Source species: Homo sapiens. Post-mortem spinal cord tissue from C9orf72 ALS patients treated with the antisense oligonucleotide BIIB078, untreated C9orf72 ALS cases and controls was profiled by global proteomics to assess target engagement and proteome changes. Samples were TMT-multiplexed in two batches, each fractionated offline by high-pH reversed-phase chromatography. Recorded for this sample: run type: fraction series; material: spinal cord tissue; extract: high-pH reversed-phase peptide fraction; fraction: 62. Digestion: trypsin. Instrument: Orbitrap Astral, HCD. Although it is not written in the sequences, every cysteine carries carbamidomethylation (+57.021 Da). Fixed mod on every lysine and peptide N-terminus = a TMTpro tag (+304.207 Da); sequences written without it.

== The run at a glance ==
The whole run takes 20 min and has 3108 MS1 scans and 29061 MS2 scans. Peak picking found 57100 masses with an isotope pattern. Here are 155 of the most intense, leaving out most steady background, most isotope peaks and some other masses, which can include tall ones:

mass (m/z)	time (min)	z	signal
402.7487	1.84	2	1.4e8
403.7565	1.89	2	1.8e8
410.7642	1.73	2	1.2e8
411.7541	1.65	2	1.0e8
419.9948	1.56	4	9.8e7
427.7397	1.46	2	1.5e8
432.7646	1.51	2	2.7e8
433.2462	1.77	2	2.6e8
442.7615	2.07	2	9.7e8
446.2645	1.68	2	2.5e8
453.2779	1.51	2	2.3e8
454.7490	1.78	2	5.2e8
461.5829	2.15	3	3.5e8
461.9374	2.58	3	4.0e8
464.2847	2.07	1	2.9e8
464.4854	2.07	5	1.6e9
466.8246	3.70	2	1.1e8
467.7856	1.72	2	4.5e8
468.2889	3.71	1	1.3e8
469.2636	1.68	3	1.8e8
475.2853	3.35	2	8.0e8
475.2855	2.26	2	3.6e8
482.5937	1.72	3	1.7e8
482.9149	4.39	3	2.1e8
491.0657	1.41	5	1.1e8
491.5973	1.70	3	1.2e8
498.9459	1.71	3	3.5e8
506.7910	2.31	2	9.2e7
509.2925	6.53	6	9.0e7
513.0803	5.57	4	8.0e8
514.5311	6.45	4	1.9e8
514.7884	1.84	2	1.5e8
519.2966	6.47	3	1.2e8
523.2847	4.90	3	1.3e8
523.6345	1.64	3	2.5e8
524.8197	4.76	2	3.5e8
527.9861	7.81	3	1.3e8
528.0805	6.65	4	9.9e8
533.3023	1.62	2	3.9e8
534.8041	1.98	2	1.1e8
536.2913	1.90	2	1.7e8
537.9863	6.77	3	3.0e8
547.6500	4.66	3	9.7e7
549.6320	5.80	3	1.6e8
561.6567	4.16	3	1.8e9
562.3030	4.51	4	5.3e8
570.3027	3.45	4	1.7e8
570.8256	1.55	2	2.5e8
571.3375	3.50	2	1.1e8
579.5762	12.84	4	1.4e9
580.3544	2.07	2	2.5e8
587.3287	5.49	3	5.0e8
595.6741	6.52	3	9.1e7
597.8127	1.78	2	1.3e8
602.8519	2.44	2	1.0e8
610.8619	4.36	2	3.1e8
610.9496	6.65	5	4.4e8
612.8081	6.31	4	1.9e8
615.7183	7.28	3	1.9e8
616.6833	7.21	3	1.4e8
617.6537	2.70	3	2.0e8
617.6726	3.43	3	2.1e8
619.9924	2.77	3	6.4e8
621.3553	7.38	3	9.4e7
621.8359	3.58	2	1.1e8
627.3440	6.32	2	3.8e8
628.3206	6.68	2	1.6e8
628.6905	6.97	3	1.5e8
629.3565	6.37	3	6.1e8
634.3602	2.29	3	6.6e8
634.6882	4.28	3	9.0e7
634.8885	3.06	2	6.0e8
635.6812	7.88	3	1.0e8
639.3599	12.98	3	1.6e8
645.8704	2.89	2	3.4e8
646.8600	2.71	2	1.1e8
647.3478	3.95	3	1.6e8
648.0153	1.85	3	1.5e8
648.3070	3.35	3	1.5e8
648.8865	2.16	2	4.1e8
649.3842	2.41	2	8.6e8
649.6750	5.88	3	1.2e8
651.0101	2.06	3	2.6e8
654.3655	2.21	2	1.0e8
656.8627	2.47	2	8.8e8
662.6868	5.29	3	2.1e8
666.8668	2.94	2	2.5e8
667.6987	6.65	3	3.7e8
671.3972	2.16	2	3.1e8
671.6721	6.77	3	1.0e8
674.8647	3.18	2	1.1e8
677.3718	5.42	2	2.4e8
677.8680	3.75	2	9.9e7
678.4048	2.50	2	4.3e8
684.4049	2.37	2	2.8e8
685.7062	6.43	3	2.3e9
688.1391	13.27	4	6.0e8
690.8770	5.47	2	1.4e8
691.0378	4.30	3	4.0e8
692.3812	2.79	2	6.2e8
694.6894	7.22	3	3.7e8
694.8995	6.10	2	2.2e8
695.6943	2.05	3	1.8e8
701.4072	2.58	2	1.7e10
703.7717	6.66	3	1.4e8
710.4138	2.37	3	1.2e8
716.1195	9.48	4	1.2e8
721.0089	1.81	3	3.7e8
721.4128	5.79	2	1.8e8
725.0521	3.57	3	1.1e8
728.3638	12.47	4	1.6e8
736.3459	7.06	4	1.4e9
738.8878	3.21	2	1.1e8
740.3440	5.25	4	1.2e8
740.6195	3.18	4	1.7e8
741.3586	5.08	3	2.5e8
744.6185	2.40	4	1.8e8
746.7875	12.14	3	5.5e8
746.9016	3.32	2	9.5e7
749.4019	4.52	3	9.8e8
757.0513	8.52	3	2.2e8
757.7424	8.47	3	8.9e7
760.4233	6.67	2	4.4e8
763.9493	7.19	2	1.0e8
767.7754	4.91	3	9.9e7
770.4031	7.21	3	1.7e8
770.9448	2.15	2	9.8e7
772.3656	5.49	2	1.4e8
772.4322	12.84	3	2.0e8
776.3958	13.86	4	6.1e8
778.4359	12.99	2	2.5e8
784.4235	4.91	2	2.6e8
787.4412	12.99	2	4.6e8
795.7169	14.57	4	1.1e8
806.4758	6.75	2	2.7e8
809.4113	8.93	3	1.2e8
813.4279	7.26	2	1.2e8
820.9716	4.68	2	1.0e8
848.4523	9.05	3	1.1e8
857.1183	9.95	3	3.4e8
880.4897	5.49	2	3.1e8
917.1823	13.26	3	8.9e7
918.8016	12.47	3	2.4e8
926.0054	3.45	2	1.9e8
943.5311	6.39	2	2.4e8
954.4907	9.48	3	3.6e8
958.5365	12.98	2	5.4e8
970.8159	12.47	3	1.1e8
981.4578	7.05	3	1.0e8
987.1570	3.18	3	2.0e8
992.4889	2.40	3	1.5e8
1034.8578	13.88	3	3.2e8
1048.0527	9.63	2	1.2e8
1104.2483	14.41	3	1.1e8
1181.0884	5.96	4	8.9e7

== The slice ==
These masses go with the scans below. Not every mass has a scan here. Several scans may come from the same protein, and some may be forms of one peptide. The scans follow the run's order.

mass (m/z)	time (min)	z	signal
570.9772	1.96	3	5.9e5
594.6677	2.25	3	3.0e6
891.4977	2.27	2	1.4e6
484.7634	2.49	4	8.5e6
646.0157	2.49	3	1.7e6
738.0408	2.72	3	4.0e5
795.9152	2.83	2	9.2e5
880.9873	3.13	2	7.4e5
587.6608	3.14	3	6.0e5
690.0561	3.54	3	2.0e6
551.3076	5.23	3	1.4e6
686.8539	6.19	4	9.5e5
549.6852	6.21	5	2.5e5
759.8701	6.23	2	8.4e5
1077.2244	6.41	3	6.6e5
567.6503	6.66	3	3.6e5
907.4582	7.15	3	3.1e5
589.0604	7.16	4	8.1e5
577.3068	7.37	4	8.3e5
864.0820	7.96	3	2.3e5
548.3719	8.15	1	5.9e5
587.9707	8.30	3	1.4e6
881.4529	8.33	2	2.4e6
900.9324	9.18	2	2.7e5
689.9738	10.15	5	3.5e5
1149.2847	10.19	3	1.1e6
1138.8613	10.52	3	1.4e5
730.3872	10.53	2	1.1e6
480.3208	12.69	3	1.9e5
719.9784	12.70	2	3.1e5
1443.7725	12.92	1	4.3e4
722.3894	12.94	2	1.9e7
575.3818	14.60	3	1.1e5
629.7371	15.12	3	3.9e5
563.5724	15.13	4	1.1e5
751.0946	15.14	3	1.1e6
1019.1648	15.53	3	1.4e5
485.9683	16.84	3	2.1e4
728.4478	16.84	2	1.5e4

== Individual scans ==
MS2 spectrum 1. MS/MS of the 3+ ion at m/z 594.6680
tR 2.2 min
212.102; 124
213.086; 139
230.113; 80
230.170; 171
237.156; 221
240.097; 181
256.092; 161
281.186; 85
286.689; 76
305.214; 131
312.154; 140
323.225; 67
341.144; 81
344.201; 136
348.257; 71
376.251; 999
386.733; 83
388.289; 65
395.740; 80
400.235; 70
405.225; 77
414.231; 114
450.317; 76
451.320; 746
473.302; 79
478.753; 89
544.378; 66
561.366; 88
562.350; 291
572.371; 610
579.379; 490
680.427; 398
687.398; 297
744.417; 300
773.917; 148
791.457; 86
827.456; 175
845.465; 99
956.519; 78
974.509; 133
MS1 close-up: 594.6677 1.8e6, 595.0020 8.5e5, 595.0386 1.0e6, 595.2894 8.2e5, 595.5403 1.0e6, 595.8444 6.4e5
Putative IDs:
1) APVN(+0.98)GTEQTQK	99%
Assigned peaks: 212.102 = QT-H2O internal, 230.113 = QT internal, 305.214 = whole tag, 312.154 = PVN(+0.98) internal, 348.257 = a1, 376.251 = b1, 395.740 = y4-H2O^2+, 451.320 = y1, 473.302 = b2, 544.378 = a3, 561.366 = y2-H2O, 562.350 = y2-NH3, 572.371 = b3, 579.379 = y2, 680.427 = y3, 687.398 = b4, 744.417 = b5, 791.457 = y4-NH3, 827.456 = b6-H2O, 845.465 = b6, 974.509 = b7

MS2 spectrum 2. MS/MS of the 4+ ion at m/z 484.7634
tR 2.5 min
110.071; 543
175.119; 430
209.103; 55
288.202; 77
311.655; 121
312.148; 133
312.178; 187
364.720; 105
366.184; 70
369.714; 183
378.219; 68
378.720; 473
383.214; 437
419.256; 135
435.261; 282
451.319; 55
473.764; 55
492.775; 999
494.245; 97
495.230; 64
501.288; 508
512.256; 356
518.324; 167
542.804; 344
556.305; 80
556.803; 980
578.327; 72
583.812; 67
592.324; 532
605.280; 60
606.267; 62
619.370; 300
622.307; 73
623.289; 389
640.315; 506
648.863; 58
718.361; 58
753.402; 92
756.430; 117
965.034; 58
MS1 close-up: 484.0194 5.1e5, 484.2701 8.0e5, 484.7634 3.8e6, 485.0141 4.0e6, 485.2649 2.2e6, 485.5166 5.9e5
Putative IDs:
1) NVTHIDQALQEAHR	99%
Assigned peaks: 110.071 = imm H, 175.119 = y1, 209.103 = AH internal, 311.655 = y5-H2O^2+, 312.148 = y5-NH3^2+, 312.178 = y2, 366.184 = y3-NH3, 369.714 = b4-H2O^2+, 378.720 = b4^2+, 383.214 = y3, 419.256 = b1, 435.261 = b5^2+, 492.775 = b6^2+, 494.245 = y4-H2O, 495.230 = y4-NH3, 512.256 = y4, 518.324 = b2, 556.803 = b7^2+, 583.812 = b8-NH3^2+, 592.324 = b8^2+, 619.370 = b3, 622.307 = y5-H2O, 623.289 = y5-NH3, 640.315 = y5, 648.863 = b9^2+, 753.402 = y6, 756.430 = b4

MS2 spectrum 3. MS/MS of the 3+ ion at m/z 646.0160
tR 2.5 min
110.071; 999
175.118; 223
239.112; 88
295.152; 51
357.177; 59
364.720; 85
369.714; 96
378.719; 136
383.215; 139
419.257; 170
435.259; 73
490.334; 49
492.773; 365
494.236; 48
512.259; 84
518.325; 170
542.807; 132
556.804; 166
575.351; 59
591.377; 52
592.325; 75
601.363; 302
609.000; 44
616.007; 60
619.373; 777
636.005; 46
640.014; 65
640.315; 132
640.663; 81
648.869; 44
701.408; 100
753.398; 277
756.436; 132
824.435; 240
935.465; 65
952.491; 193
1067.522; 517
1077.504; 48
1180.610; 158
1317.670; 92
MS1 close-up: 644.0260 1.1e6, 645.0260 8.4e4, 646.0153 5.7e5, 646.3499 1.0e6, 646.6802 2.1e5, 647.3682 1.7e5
The same neutral mass as scan 2, at another charge and at about the same time. Recurring here: scan 2's b7^2+, b8^2+, b9^2+, y1, y3, y4, y5 and y6.
Putative IDs:
1) NVTHIDQALQEAHR	99%
Assigned peaks: 110.071 = imm H, 175.118 = y1, 239.112 = TH internal, 295.152 = y2-NH3, 357.177 = IDQ internal, 369.714 = b4-H2O^2+, 378.719 = b4^2+, 383.215 = y3, 419.257 = b1, 435.259 = b5^2+, 490.334 = a2, 492.773 = b6^2+, 494.236 = HIDQ internal, 512.259 = y4, 518.325 = b2, 556.804 = b7^2+, 591.377 = a3, 592.325 = b8^2+, 601.363 = b3-H2O, 619.373 = b3, 640.014 = precursor-H2O^3+, 640.315 = y5, 648.869 = b9^2+, 753.398 = y6, 756.436 = b4, 824.435 = y7, 935.465 = y8-NH3, 952.491 = y8, 1067.522 = y9, 1180.610 = y10, 1317.670 = y11

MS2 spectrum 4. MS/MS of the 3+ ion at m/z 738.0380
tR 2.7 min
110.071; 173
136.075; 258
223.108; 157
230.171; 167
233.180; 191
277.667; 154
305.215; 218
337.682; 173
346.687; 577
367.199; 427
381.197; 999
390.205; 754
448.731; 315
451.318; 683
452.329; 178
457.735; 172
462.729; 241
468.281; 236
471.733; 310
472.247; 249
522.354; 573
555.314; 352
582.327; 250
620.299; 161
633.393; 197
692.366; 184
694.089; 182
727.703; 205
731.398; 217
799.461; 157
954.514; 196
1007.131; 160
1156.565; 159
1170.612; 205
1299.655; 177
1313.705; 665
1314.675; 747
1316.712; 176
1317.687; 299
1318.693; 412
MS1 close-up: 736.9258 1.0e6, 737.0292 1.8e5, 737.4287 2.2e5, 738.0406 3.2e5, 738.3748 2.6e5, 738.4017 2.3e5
Putative IDs:
1) YSHSYLSDSDTEAK picked at isotope +1	99%
Assigned peaks: 110.071 = imm H, 136.075 = imm Y, 305.215 = whole tag, 337.682 = b3-H2O^2+, 346.687 = b3^2+, 381.197 = b4-H2O^2+, 390.205 = b4^2+, 451.318 = y1, 462.729 = b5-H2O^2+, 468.281 = b1, 471.733 = b5^2+, 522.354 = y2, 555.314 = b2, 620.299 = b8-H2O^2+, 633.393 = y3-H2O, 692.366 = b3, 954.514 = y6, 1156.565 = y8

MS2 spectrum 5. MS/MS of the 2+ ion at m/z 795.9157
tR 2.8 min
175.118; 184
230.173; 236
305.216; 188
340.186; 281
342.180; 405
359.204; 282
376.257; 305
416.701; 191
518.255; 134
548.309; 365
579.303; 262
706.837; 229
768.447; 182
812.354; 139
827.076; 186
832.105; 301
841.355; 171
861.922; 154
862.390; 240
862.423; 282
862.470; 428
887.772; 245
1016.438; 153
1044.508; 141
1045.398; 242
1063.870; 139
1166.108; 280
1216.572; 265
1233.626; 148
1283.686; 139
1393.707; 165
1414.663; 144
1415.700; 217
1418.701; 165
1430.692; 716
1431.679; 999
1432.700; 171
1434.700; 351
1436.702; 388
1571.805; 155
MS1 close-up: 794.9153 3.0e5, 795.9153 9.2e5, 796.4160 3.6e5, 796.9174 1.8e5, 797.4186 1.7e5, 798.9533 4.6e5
Putative IDs:
1) AGNSCPELVPSR	90%
Assigned peaks: 175.118 = y1, 305.216 = whole tag, 342.180 = y3-NH3, 359.204 = y3, 376.257 = b1, 1044.508 = y9

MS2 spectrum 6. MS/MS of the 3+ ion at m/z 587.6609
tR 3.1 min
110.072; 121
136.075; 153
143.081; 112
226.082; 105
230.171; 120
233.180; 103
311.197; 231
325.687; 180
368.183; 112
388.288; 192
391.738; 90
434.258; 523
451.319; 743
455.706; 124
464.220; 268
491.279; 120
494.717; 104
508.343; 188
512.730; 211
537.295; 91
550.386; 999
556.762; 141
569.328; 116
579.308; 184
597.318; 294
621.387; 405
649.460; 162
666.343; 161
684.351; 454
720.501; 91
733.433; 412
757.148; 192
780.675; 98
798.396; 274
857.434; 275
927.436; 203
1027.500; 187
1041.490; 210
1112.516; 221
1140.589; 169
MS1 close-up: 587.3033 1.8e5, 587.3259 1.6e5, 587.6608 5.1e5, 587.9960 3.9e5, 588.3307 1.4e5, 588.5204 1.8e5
Putative IDs:
1) EYSNENAVVK	99%
Assigned peaks: 136.075 = imm Y, 434.258 = b1, 451.319 = y1, 550.386 = y2, 569.328 = a2, 579.308 = b2-H2O, 597.318 = b2, 649.460 = y3, 666.343 = b3-H2O, 684.351 = b3, 720.501 = y4, 798.396 = b4, 927.436 = b5, 1041.490 = b6, 1112.516 = b7

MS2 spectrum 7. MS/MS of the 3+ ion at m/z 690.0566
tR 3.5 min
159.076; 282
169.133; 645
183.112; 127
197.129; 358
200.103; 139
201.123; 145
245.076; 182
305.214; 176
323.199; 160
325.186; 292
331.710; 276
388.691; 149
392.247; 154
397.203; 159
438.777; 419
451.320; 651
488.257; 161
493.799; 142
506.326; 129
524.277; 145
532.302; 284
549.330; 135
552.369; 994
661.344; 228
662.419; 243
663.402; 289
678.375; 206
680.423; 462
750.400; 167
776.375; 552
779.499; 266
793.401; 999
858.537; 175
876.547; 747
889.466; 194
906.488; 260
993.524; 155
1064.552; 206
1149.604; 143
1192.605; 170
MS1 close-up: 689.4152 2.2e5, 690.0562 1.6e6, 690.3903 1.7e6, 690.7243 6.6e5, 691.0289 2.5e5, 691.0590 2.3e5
Putative IDs:
1) SR(+0.98)EDLSAQPVQTK	90%
Assigned peaks: 159.076 = SA internal, 169.133 = PV-CO internal, 183.112 = LS-H2O internal, 197.129 = PV internal, 200.103 = AQ internal, 201.123 = LS internal, 245.076 = ED internal, 305.214 = whole tag, 325.186 = QPV internal, 331.710 = y3-H2O^2+, 388.691 = b4-NH3^2+, 392.247 = b1, 397.203 = b4^2+, 438.777 = y5^2+, 451.320 = y1, 488.257 = b6-H2O^2+, 493.799 = y6-H2O^2+, 532.302 = b2-NH3, 549.330 = b2, 552.369 = y2, 661.344 = b3-NH3, 662.419 = y3-H2O, 663.402 = y3-NH3, 678.375 = b3, 680.423 = y3, 776.375 = b4-NH3, 779.499 = y4, 793.401 = b4, 858.537 = y5-H2O, 876.547 = y5, 889.466 = b5-NH3, 906.488 = b5, 993.524 = b6, 1064.552 = b7, 1192.605 = b8

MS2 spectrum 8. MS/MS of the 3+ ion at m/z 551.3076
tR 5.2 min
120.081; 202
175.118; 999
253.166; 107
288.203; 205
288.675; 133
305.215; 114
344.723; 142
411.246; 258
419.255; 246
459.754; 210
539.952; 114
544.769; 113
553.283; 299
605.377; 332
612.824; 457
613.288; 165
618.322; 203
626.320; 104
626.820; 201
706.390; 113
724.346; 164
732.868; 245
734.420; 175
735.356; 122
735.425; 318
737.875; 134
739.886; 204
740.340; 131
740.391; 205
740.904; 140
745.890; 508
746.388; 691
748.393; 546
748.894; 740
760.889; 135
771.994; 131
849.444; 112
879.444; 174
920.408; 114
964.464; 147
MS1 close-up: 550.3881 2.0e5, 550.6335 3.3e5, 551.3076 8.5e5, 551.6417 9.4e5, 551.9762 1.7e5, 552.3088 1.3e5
Putative IDs:
1) NIRDDEGFIIR	99%
Assigned peaks: 120.081 = imm F, 175.118 = y1, 288.203 = y2, 305.215 = whole tag, 344.723 = b3^2+, 419.255 = b1, 459.754 = b5^2+, 605.377 = y5, 626.320 = b8^2+, 734.420 = y6, 849.444 = y7, 964.464 = y8

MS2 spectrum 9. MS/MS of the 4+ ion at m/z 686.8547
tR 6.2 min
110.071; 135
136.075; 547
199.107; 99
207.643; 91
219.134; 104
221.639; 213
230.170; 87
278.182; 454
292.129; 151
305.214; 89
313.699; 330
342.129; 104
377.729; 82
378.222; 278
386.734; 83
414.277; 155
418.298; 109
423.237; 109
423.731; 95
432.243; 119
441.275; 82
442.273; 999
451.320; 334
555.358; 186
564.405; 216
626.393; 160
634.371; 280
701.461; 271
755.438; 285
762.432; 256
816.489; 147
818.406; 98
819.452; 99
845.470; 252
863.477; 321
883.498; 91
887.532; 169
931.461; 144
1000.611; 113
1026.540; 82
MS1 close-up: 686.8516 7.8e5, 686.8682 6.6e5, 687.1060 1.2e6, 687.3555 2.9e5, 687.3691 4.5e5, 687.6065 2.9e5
Putative IDs:
1) HLAEQPEDCTMQLADHIK	99%
Assigned peaks: 110.071 = imm H, 221.639 = b1^2+, 278.182 = b2^2+, 305.214 = whole tag, 313.699 = b3^2+, 342.129 = PED internal, 378.222 = b4^2+, 414.277 = a1, 442.273 = b1, 451.320 = y1, 555.358 = b2, 564.405 = y2, 626.393 = b3, 701.461 = y3, 755.438 = b4, 816.489 = y4, 818.406 = y11^2+, 883.498 = b5, 887.532 = y5, 931.461 = y13^2+, 1000.611 = y6

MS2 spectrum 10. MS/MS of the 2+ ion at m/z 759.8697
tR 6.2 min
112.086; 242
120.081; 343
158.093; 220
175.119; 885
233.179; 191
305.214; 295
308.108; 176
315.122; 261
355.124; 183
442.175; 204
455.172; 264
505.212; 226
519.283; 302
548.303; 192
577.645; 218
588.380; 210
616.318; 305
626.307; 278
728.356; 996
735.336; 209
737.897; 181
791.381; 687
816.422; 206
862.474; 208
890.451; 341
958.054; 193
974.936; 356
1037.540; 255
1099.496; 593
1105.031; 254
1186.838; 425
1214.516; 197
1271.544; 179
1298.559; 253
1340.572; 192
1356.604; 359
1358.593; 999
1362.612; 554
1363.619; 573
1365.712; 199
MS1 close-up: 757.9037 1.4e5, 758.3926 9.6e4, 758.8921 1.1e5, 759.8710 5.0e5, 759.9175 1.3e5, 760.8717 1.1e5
Putative IDs:
1) DQQDVFCFR	99%
Assigned peaks: 112.086 = imm R-NH3, 120.081 = imm F, 158.093 = y1-NH3, 175.119 = y1, 305.214 = whole tag, 455.172 = FCF internal, 548.303 = b2, 728.356 = y5, 791.381 = b4, 890.451 = b5, 1037.540 = b6, 1099.496 = y8

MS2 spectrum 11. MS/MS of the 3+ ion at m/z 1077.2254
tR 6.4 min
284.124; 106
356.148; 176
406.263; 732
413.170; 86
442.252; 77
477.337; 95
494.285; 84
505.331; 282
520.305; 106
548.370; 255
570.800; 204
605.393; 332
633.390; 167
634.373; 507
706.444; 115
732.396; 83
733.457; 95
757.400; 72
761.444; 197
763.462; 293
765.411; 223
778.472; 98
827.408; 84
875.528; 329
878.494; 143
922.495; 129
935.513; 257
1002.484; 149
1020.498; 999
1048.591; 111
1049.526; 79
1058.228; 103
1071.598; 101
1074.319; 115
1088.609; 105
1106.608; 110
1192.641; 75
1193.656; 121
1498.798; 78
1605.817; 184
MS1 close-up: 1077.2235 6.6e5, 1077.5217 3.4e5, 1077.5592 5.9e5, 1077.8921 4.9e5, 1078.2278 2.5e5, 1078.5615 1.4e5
Putative IDs:
1) GGTLQ(+0.98)RSTSFRQGPEESGLGDGTGPK picked at isotope +1	45%
2) GGTLQRSTSFRQ(+0.98)GPEESGLGDGTGPK picked at isotope +1	30%
3) GGTLQRSTSFRQGPEESGLGDGTGPK picked at isotope +2	15%
Deamidation and a 13C precursor both add about 1 Da.
Assigned peaks (first sequence): 284.124 = GPE internal, 494.285 = b7-H2O^2+, 520.305 = b3, 548.370 = y2, 605.393 = y3, 633.390 = b4, 706.444 = y4, 763.462 = y5, 878.494 = y6, 935.513 = y7, 1048.591 = y8, 1088.609 = b8-H2O, 1106.608 = b8, 1192.641 = y10, 1193.656 = b9

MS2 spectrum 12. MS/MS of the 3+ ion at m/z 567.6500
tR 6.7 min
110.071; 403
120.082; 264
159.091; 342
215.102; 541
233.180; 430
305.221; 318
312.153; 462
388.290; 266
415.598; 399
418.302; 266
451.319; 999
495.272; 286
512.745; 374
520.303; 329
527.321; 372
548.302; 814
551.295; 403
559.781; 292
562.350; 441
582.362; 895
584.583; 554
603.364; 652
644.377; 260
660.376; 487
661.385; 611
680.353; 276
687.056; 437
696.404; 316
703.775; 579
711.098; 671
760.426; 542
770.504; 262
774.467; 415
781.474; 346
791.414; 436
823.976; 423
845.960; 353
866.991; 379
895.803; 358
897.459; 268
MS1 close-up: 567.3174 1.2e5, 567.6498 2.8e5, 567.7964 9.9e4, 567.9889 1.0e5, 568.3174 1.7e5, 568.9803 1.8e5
Putative IDs:
1) NELLESEMK	99%
Assigned peaks: 451.319 = y1, 520.303 = a2, 548.302 = b2, 582.362 = y2, 661.385 = b3, 774.467 = b4

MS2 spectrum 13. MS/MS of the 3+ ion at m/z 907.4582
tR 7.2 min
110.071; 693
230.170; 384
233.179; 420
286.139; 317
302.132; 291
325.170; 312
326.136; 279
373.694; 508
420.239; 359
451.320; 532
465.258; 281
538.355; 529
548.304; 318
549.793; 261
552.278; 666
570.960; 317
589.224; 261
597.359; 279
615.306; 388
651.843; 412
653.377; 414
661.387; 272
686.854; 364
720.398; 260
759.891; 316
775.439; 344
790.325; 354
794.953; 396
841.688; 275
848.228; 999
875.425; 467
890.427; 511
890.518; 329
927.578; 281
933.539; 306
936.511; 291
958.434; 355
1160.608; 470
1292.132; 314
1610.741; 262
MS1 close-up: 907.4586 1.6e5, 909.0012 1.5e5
Putative IDs:
1) CSPPETLASTPDSGYSIDSK	90%
Assigned peaks: 286.139 = STP internal, 451.320 = y1, 538.355 = y2, 552.278 = b2, 653.377 = y3, 686.854 = y10^2+, 875.425 = b5, 1160.608 = b8

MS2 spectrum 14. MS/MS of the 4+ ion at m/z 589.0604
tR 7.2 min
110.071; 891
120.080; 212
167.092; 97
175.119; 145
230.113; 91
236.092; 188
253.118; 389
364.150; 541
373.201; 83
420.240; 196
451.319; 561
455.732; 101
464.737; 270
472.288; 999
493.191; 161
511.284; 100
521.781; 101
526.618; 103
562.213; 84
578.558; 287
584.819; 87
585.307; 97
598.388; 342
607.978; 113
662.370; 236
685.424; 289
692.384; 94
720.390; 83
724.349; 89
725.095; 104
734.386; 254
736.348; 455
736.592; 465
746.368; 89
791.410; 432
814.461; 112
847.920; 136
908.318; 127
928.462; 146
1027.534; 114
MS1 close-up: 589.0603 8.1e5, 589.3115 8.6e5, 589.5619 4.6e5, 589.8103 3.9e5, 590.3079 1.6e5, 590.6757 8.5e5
Putative IDs:
1) DIEEHLQ(+0.98)RVGHFDPVTR	85%
2) none of these	15%
Assigned peaks: 110.071 = imm H, 120.080 = imm F, 175.119 = y1, 420.240 = b1, 455.732 = b5-H2O^2+, 464.737 = b5^2+, 472.288 = y4, 662.370 = b3, 734.386 = y6, 791.410 = b4, 928.462 = b5, 1027.534 = y9

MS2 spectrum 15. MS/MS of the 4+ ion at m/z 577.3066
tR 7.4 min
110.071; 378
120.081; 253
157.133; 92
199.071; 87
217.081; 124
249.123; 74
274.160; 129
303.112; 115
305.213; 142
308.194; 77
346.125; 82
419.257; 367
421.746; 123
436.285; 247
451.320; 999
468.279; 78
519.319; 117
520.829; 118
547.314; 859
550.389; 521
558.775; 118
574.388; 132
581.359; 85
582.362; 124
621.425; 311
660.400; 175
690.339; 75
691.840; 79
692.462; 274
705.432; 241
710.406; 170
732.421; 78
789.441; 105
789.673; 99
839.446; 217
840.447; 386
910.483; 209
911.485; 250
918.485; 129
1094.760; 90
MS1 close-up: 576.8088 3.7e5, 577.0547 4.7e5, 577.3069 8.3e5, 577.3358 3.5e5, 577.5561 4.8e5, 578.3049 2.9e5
Putative IDs:
1) NQLEESEFTCAAAVK picked at isotope +1	99%
Assigned peaks: 120.081 = imm F, 199.071 = ES-H2O internal, 217.081 = ES internal, 249.123 = FT internal, 303.112 = CAA internal, 305.213 = whole tag, 346.125 = EES internal, 419.257 = b1, 451.320 = y1, 519.319 = a2, 547.314 = b2, 550.389 = y2, 621.425 = y3, 660.400 = b3, 692.462 = y4, 789.441 = b4, 918.485 = b5

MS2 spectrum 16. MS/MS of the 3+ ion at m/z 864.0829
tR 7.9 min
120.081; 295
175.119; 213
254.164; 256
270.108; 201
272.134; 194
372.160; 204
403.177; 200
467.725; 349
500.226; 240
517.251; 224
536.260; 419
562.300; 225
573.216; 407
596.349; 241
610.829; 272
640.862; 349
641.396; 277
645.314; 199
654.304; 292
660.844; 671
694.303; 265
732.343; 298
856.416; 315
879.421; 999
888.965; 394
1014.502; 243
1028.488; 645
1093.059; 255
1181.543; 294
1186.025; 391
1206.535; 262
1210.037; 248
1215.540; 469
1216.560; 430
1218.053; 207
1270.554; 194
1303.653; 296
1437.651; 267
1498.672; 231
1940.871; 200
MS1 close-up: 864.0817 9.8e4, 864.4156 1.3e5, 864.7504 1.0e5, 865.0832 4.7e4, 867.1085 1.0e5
Putative IDs:
1) SGFARPGDVEFEDFSQPMNR	90%
Assigned peaks: 120.081 = imm F, 175.119 = y1, 270.108 = PGD internal, 272.134 = y2-NH3, 403.177 = y3-NH3, 500.226 = y4-NH3, 517.251 = y4, 645.314 = y5, 660.844 = b10^2+, 732.343 = y6, 856.416 = b13^2+, 879.421 = y7, 1028.488 = b16-H2O^2+, 1270.554 = y10, 1303.653 = b10-NH3, 1498.672 = y12

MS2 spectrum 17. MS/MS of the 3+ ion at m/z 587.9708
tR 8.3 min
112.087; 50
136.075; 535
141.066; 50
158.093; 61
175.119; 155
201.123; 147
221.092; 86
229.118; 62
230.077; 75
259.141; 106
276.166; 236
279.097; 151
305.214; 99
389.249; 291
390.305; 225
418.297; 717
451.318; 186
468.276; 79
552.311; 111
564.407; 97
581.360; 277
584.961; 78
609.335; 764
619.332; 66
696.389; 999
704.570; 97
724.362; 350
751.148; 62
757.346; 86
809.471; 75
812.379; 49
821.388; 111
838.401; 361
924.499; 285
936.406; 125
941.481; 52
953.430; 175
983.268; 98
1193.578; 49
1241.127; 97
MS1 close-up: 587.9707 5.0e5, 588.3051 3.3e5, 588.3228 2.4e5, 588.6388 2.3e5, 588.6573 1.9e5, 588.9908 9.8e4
Putative IDs:
1) LYDLDNDGYITR	99%
Assigned peaks: 112.087 = imm R-NH3, 136.075 = imm Y, 158.093 = y1-NH3, 175.119 = y1, 201.123 = DL-CO internal, 221.092 = GY internal, 229.118 = DL internal, 230.077 = DN internal, 259.141 = y2-NH3, 276.166 = y2, 279.097 = YD internal, 305.214 = whole tag, 389.249 = y3, 390.305 = a1, 418.297 = b1, 552.311 = y4, 581.360 = b2, 609.335 = y5, 696.389 = b3, 724.362 = y6, 809.471 = b4, 838.401 = y7, 924.499 = b5, 936.406 = y8-NH3, 953.430 = y8

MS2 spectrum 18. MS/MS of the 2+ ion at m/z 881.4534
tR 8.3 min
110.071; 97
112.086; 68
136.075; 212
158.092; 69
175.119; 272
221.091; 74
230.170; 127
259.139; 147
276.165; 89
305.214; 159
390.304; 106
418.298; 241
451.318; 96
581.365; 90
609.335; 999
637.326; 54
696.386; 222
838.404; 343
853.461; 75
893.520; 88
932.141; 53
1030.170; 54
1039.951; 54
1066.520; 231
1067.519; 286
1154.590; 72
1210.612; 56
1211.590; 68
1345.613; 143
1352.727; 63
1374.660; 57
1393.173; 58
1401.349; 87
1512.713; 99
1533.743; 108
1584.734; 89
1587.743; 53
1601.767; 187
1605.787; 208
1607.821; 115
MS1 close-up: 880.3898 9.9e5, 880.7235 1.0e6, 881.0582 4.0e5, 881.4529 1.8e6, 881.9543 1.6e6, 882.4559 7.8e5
Same neutral mass as scan 17, in a different charge state and at about the same time. Shared peaks include that scan's b1, b2, b3, y1, y2, y5 and y7.
Putative IDs:
1) LYDLDNDGYITR	99%
Assigned peaks: 112.086 = imm R-NH3, 136.075 = imm Y, 158.092 = y1-NH3, 175.119 = y1, 221.091 = GY internal, 259.139 = y2-NH3, 276.165 = y2, 305.214 = whole tag, 390.304 = a1, 418.298 = b1, 581.365 = b2, 609.335 = y5, 696.386 = b3, 838.404 = y7, 1066.520 = y9, 1067.519 = y9 iso1, 1210.612 = b8

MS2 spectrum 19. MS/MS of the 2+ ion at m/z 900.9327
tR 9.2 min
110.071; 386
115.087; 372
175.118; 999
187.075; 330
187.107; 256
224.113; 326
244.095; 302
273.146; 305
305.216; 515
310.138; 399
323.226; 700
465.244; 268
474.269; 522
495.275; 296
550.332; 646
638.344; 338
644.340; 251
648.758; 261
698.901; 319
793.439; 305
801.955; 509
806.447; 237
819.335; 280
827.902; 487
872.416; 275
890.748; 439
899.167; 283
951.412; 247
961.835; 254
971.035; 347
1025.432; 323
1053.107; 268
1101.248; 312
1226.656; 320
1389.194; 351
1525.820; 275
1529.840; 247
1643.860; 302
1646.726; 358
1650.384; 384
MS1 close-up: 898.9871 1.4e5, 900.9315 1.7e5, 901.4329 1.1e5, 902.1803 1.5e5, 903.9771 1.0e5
Putative IDs:
1) CLPTEFCDALDR	90%
Assigned peaks: 175.118 = y1, 305.216 = whole tag, 465.244 = b1, 474.269 = y4, 550.332 = a2, 1025.432 = y8

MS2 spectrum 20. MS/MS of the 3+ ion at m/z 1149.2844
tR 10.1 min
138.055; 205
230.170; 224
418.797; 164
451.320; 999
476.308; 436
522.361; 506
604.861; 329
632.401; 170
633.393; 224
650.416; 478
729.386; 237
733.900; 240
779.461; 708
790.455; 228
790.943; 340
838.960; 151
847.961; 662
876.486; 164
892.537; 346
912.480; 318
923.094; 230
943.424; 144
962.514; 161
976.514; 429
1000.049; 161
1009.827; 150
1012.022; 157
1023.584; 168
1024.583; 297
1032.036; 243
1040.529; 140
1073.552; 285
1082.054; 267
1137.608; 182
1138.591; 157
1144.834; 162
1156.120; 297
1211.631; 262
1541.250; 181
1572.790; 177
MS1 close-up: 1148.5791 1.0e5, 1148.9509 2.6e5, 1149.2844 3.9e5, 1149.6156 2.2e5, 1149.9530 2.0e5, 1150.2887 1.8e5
Putative IDs:
1) VKDQEEELDEQAGTIQMLEQAK picked at isotope +1	99%
Assigned peaks: 418.797 = b2^2+, 451.320 = y1, 476.308 = b3^2+, 522.361 = y2, 604.861 = b5^2+, 632.401 = y3-H2O, 633.393 = y3-NH3, 650.416 = y3, 733.900 = b7^2+, 779.461 = y4, 790.455 = b8^2+, 838.960 = b9-H2O^2+, 847.961 = b9^2+, 892.537 = y5, 912.480 = b10^2+, 976.514 = b11^2+, 1012.022 = b12^2+, 1023.584 = y6, 1024.583 = y6 iso1, 1032.036 = b13-NH3^2+, 1040.529 = b13^2+, 1082.054 = b14-H2O^2+, 1138.591 = b15-H2O^2+, 1211.631 = b16^2+

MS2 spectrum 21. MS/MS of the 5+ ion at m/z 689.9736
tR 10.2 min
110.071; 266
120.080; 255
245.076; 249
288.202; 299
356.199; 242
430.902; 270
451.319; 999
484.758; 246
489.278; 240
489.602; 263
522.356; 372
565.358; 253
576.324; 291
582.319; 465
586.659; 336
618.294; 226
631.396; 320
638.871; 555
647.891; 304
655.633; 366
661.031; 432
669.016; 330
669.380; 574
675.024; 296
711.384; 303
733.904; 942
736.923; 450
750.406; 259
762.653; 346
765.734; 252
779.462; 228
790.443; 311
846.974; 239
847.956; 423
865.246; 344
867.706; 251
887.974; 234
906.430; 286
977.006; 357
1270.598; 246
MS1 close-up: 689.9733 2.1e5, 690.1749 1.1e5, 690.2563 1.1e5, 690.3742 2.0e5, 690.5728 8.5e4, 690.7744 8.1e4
Putative IDs:
1) VKDQEEELDEQAGTIQMLEQAK picked at isotope +1	90%
Assigned peaks: 451.319 = y1, 522.356 = y2, 576.324 = y7^2+, 669.380 = b6^2+, 733.904 = b7^2+, 779.462 = y4, 790.443 = b8^2+, 847.956 = b9^2+

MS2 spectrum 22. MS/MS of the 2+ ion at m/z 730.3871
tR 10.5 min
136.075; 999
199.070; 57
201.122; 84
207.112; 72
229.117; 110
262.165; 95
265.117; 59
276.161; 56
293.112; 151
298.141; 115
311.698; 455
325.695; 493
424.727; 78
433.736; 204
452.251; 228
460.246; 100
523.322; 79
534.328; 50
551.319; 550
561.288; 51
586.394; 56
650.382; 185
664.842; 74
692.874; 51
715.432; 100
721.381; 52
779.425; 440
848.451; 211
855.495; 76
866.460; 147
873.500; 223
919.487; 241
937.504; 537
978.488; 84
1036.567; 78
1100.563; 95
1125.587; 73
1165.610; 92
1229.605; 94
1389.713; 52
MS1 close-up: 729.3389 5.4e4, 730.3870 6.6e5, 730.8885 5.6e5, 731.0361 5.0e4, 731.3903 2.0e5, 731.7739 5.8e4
Putative IDs:
1) M(+15.99)VVESAYEVI	99%
Assigned peaks: 136.075 = imm Y, 201.122 = VE-CO internal, 229.117 = VE internal, 265.117 = YE-CO internal, 293.112 = YE internal, 452.251 = b1, 523.322 = a2, 551.319 = b2, 650.382 = b3, 715.432 = b4-CH4SO, 721.381 = precursor-H2O^2+, 779.425 = b4, 848.451 = b5-H2O, 866.460 = b5, 873.500 = b6-CH4SO, 919.487 = b6-H2O, 937.504 = b6, 1036.567 = b7-CH4SO, 1100.563 = b7, 1165.610 = b8-CH4SO, 1229.605 = b8

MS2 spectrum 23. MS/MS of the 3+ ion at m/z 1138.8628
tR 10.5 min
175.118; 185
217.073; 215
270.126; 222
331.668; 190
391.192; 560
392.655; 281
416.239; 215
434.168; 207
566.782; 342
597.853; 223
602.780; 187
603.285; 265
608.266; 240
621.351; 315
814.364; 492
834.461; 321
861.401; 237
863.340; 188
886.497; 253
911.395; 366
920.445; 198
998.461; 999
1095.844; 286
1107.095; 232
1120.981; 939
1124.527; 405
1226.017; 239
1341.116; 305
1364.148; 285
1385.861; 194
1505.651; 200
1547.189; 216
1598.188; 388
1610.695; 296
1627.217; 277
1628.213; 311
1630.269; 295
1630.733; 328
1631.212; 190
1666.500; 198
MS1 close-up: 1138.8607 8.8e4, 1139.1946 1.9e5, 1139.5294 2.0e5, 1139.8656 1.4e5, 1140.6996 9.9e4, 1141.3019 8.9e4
Putative IDs:
1) TNTNVNCPIECFMPLDVQADREDSRE	60%
2) none of these	40%
Assigned peaks: 391.192 = y3, 602.780 = y10^2+, 603.285 = y10^2+ iso1, 621.351 = b3, 834.461 = b5, 1547.189 = b24-H2O^2+

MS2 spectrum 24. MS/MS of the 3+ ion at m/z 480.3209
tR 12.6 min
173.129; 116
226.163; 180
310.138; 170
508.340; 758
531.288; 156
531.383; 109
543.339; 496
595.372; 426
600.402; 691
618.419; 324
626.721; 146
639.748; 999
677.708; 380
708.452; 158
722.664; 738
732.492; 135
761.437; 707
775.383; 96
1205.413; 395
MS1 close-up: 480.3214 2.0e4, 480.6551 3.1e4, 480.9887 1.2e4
Putative IDs:
1) IISLLSGK	99%
Assigned peaks: 226.163 = y1^2+, 508.340 = y2, 531.383 = b2, 595.372 = y3, 600.402 = b3-H2O, 618.419 = b3, 708.452 = y4

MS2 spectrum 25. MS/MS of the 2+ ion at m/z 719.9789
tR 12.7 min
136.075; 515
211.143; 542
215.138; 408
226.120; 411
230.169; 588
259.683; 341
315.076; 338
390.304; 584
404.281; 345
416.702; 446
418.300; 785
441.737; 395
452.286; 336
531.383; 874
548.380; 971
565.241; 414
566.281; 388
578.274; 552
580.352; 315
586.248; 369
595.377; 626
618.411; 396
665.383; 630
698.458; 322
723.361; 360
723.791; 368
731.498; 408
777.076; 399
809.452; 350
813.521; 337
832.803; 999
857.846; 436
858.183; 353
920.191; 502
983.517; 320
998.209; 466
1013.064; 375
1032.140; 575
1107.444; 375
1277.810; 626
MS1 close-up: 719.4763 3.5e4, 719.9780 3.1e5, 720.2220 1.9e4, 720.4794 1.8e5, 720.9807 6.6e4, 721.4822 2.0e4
The same neutral mass as scan 24, at another charge and at about the same time. Shared peaks include that scan's b2, b3 and y3.
Putative IDs:
1) IISLLSGK	99%
Assigned peaks: 390.304 = a1, 418.300 = b1, 531.383 = b2, 595.377 = y3, 618.411 = b3, 731.498 = b4

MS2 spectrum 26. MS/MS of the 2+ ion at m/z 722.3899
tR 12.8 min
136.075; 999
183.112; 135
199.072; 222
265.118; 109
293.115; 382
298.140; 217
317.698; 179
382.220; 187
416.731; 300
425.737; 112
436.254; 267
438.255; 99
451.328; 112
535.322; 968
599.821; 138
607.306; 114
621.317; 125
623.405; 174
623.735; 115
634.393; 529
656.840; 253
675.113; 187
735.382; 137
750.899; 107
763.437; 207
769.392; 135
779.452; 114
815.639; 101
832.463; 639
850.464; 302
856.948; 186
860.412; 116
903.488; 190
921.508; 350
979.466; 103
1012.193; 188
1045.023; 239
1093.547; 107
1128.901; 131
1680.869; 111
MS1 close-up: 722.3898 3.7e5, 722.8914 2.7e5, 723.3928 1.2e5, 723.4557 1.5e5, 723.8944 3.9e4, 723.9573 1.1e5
Compared with scan 22, the neutral mass is about 15.99 Da lighter. Shifted by that mass: that scan's b1 to 436.254, b2 to 535.322, b3 to 634.393, b4 to 763.437, b5 to 850.464.
Putative IDs:
1) MVVESAYEVI	99%
Assigned peaks: 136.075 = imm Y, 265.118 = YE-CO internal, 293.115 = YE internal, 436.254 = b1, 535.322 = b2, 634.393 = b3, 763.437 = b4, 832.463 = b5-H2O, 850.464 = b5, 903.488 = b6-H2O, 921.508 = b6

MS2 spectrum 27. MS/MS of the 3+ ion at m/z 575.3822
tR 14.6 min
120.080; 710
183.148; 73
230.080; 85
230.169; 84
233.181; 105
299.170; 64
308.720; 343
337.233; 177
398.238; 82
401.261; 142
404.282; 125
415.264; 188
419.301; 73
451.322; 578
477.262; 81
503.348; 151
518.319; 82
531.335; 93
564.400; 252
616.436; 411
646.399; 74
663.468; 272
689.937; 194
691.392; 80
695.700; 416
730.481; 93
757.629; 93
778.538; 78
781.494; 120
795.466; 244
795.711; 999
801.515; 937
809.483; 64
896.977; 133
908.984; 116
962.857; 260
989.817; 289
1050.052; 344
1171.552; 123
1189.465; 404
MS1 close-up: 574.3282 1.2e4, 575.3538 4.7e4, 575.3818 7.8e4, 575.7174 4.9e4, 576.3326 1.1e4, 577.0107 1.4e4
Putative IDs:
1) VVLGQFLVLK	99%
Assigned peaks: 120.080 = imm F, 299.170 = LGQ internal, 398.238 = VLGQ internal, 404.282 = b1, 451.322 = y1, 503.348 = b2, 564.400 = y2, 616.436 = b3, 663.468 = y3, 801.515 = b5

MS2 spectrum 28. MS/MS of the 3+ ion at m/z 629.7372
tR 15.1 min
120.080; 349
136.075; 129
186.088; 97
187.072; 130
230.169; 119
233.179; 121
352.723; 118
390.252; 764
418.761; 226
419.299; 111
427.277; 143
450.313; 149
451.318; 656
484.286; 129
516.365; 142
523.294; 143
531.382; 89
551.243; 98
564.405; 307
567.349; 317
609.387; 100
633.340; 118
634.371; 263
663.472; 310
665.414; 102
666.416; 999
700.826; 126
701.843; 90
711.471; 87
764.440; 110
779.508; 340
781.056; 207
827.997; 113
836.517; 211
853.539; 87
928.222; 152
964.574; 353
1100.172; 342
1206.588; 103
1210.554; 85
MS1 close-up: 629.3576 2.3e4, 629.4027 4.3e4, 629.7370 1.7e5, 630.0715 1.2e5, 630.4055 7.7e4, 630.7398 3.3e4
Relative to scan 27, this peptide measures about 163.07 Da heavier. Shared peaks include that scan's y1, y2 and y3. Moved by the same mass: that scan's b1 to 567.349 (b2 here), b2 to 666.416 (b3 here), b3 to 779.508 (b4 here), b5 to 964.574 (b6 here).
Putative IDs:
1) YVVLGQFLVLK	99%
Assigned peaks: 120.080 = imm F, 136.075 = imm Y, 186.088 = GQ internal, 451.318 = y1, 564.405 = y2, 567.349 = b2, 663.472 = y3, 666.416 = b3, 779.508 = b4, 836.517 = b5, 964.574 = b6

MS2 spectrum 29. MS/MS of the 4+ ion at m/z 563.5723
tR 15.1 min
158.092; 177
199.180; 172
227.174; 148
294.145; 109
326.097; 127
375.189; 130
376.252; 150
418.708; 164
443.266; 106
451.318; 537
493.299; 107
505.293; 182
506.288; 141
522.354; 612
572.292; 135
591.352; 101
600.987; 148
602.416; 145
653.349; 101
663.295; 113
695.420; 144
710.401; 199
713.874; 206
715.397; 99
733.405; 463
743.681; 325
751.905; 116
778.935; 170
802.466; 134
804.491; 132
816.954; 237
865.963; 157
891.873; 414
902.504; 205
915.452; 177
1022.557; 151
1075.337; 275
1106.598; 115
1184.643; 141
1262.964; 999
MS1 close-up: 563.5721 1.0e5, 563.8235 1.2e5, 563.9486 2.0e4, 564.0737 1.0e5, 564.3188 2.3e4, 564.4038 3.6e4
Putative IDs:
1) AEVEVADELLENLAK	90%
Assigned peaks: 376.252 = b1, 451.318 = y1, 505.293 = b2, 522.354 = y2, 710.401 = y10^2+, 715.397 = b4-H2O, 733.405 = b4

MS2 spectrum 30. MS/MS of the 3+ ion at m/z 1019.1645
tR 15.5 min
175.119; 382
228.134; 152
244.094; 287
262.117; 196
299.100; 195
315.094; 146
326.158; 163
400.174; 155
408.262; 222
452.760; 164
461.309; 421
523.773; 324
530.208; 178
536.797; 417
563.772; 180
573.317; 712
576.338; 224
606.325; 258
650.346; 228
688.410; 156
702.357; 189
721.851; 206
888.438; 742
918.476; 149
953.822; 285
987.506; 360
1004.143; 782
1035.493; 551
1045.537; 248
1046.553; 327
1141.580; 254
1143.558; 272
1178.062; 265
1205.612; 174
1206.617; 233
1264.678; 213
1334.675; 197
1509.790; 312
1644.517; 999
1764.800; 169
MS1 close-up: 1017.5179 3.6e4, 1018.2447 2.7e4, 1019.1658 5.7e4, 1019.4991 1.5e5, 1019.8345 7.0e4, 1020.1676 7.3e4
Putative IDs:
1) GVDINNEDIADNFEAFVWEPAMVR	90%
Assigned peaks: 175.119 = y1, 461.309 = b2, 573.317 = y5, 576.338 = b3, 702.357 = y6, 888.438 = y7, 987.506 = y8, 1046.553 = b7, 1143.558 = b8-H2O, 1205.612 = y10, 1206.617 = y10 iso1, 1334.675 = y11, 1764.800 = y15-NH3

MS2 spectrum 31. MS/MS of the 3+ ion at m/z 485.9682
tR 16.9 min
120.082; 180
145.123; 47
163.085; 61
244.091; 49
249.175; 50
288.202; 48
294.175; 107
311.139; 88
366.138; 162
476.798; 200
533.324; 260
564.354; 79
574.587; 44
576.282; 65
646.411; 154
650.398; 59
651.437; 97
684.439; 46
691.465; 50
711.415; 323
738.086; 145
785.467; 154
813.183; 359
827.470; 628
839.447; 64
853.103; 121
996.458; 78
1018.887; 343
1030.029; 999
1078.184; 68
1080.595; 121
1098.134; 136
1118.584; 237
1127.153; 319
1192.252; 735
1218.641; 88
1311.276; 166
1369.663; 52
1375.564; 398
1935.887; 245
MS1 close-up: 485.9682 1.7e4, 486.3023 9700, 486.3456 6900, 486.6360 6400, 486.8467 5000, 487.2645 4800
Putative IDs:
1) LDIVFYLLR	90%
Assigned peaks: 120.082 = imm F, 288.202 = y2, 533.324 = b2, 564.354 = y4, 646.411 = b3, 711.415 = y5

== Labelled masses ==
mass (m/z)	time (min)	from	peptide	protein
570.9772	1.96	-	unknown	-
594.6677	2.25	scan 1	APVN(+0.98)GTEQTQK	TJP1
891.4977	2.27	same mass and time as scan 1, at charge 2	APVN(+0.98)GTEQTQK	TJP1
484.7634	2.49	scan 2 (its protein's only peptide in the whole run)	NVTHIDQALQEAHR	COQ5 (rests on one peptide)
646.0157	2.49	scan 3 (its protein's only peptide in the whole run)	NVTHIDQALQEAHR	COQ5 (rests on one peptide)
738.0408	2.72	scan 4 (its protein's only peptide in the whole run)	YSHSYLSDSDTEAK picked at isotope +1	MYO18A (rests on one peptide)
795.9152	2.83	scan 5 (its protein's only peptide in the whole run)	AGNSCPELVPSR	TACC1 (rests on one peptide)
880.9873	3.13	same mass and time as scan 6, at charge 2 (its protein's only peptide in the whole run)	EYSNENAVVK	RIPK1 (rests on one peptide)
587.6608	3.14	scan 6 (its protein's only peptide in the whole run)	EYSNENAVVK	RIPK1 (rests on one peptide)
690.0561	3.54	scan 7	SR(+0.98)EDLSAQPVQTK	TJP1
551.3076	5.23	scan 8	NIRDDEGFIIR	MYO6
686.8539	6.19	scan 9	HLAEQPEDCTMQLADHIK	DCTN1
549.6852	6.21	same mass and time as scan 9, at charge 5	HLAEQPEDCTMQLADHIK	DCTN1
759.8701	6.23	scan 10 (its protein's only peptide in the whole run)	DQQDVFCFR	STAT2 (rests on one peptide)
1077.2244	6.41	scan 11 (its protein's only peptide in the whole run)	GGTLQ(+0.98)RSTSFRQGPEESGLGDGTGPK picked at isotope +1 (uncertain)	MYO18A (rests on one peptide)
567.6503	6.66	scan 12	NELLESEMK	GOLGB1
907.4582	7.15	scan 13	CSPPETLASTPDSGYSIDSK	FRYL
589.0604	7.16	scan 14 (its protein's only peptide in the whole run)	DIEEHLQ(+0.98)RVGHFDPVTR	STUB1 (rests on one peptide)
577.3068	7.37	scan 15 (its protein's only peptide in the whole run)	NQLEESEFTCAAAVK picked at isotope +1	MYO18A (rests on one peptide)
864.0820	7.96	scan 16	SGFARPGDVEFEDFSQPMNR	TRIP10
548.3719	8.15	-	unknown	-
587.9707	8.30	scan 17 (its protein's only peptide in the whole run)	LYDLDNDGYITR	NCS1 (rests on one peptide)
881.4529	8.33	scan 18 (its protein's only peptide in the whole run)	LYDLDNDGYITR	NCS1 (rests on one peptide)
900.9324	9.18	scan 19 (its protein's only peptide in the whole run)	CLPTEFCDALDR	CUL9 (rests on one peptide)
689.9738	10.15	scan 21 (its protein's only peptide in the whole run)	VKDQEEELDEQAGTIQMLEQAK picked at isotope +1	MYO18A (rests on one peptide)
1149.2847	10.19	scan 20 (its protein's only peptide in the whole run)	VKDQEEELDEQAGTIQMLEQAK picked at isotope +1	MYO18A (rests on one peptide)
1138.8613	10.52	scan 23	TNTNVNCPIECFMPLDVQADREDSRE (uncertain)	FN1, if the peptide is right
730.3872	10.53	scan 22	M(+15.99)VVESAYEVI	LDHB
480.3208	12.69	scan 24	IISLLSGK	GOLGB1
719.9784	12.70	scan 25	IISLLSGK	GOLGB1
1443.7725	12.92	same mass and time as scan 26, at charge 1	MVVESAYEVI	LDHB
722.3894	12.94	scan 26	MVVESAYEVI	LDHB
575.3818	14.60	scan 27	VVLGQFLVLK	BANF1
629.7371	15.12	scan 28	YVVLGQFLVLK	BANF1
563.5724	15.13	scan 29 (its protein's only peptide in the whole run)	AEVEVADELLENLAK	GET4 (rests on one peptide)
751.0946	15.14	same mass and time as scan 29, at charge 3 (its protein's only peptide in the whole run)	AEVEVADELLENLAK	GET4 (rests on one peptide)
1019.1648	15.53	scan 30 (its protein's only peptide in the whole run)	GVDINNEDIADNFEAFVWEPAMVR	CCT7 (rests on one peptide)
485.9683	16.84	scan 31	LDIVFYLLR	PSMD6
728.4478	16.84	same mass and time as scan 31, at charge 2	LDIVFYLLR	PSMD6

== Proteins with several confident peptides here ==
- Scans 1 and 7: 2 peptides of Tight junction protein 1 (TJP1, Q07157). These scans cover residues 617-629 and 1508-1518 of its 1748 residues.
- Scans 4, 11, 15, 20 and 21: 4 peptides of Unconventional myosin-XVIIIa (MYO18A, Q92614). These scans cover residues 720-745, 1551-1572, 1690-1704 and 2035-2048 of its 2054 residues.
- Scans 12, 24 and 25: 2 peptides of Golgin subfamily B member 1 (GOLGB1, Q14789). These scans cover residues 1951-1959 and 2384-2391 of its 3259 residues.
- Scans 27 and 28: 2 peptides of Barrier-to-autointegration factor (BANF1, O75531). These scans cover residues 43-53 of its 89 residues.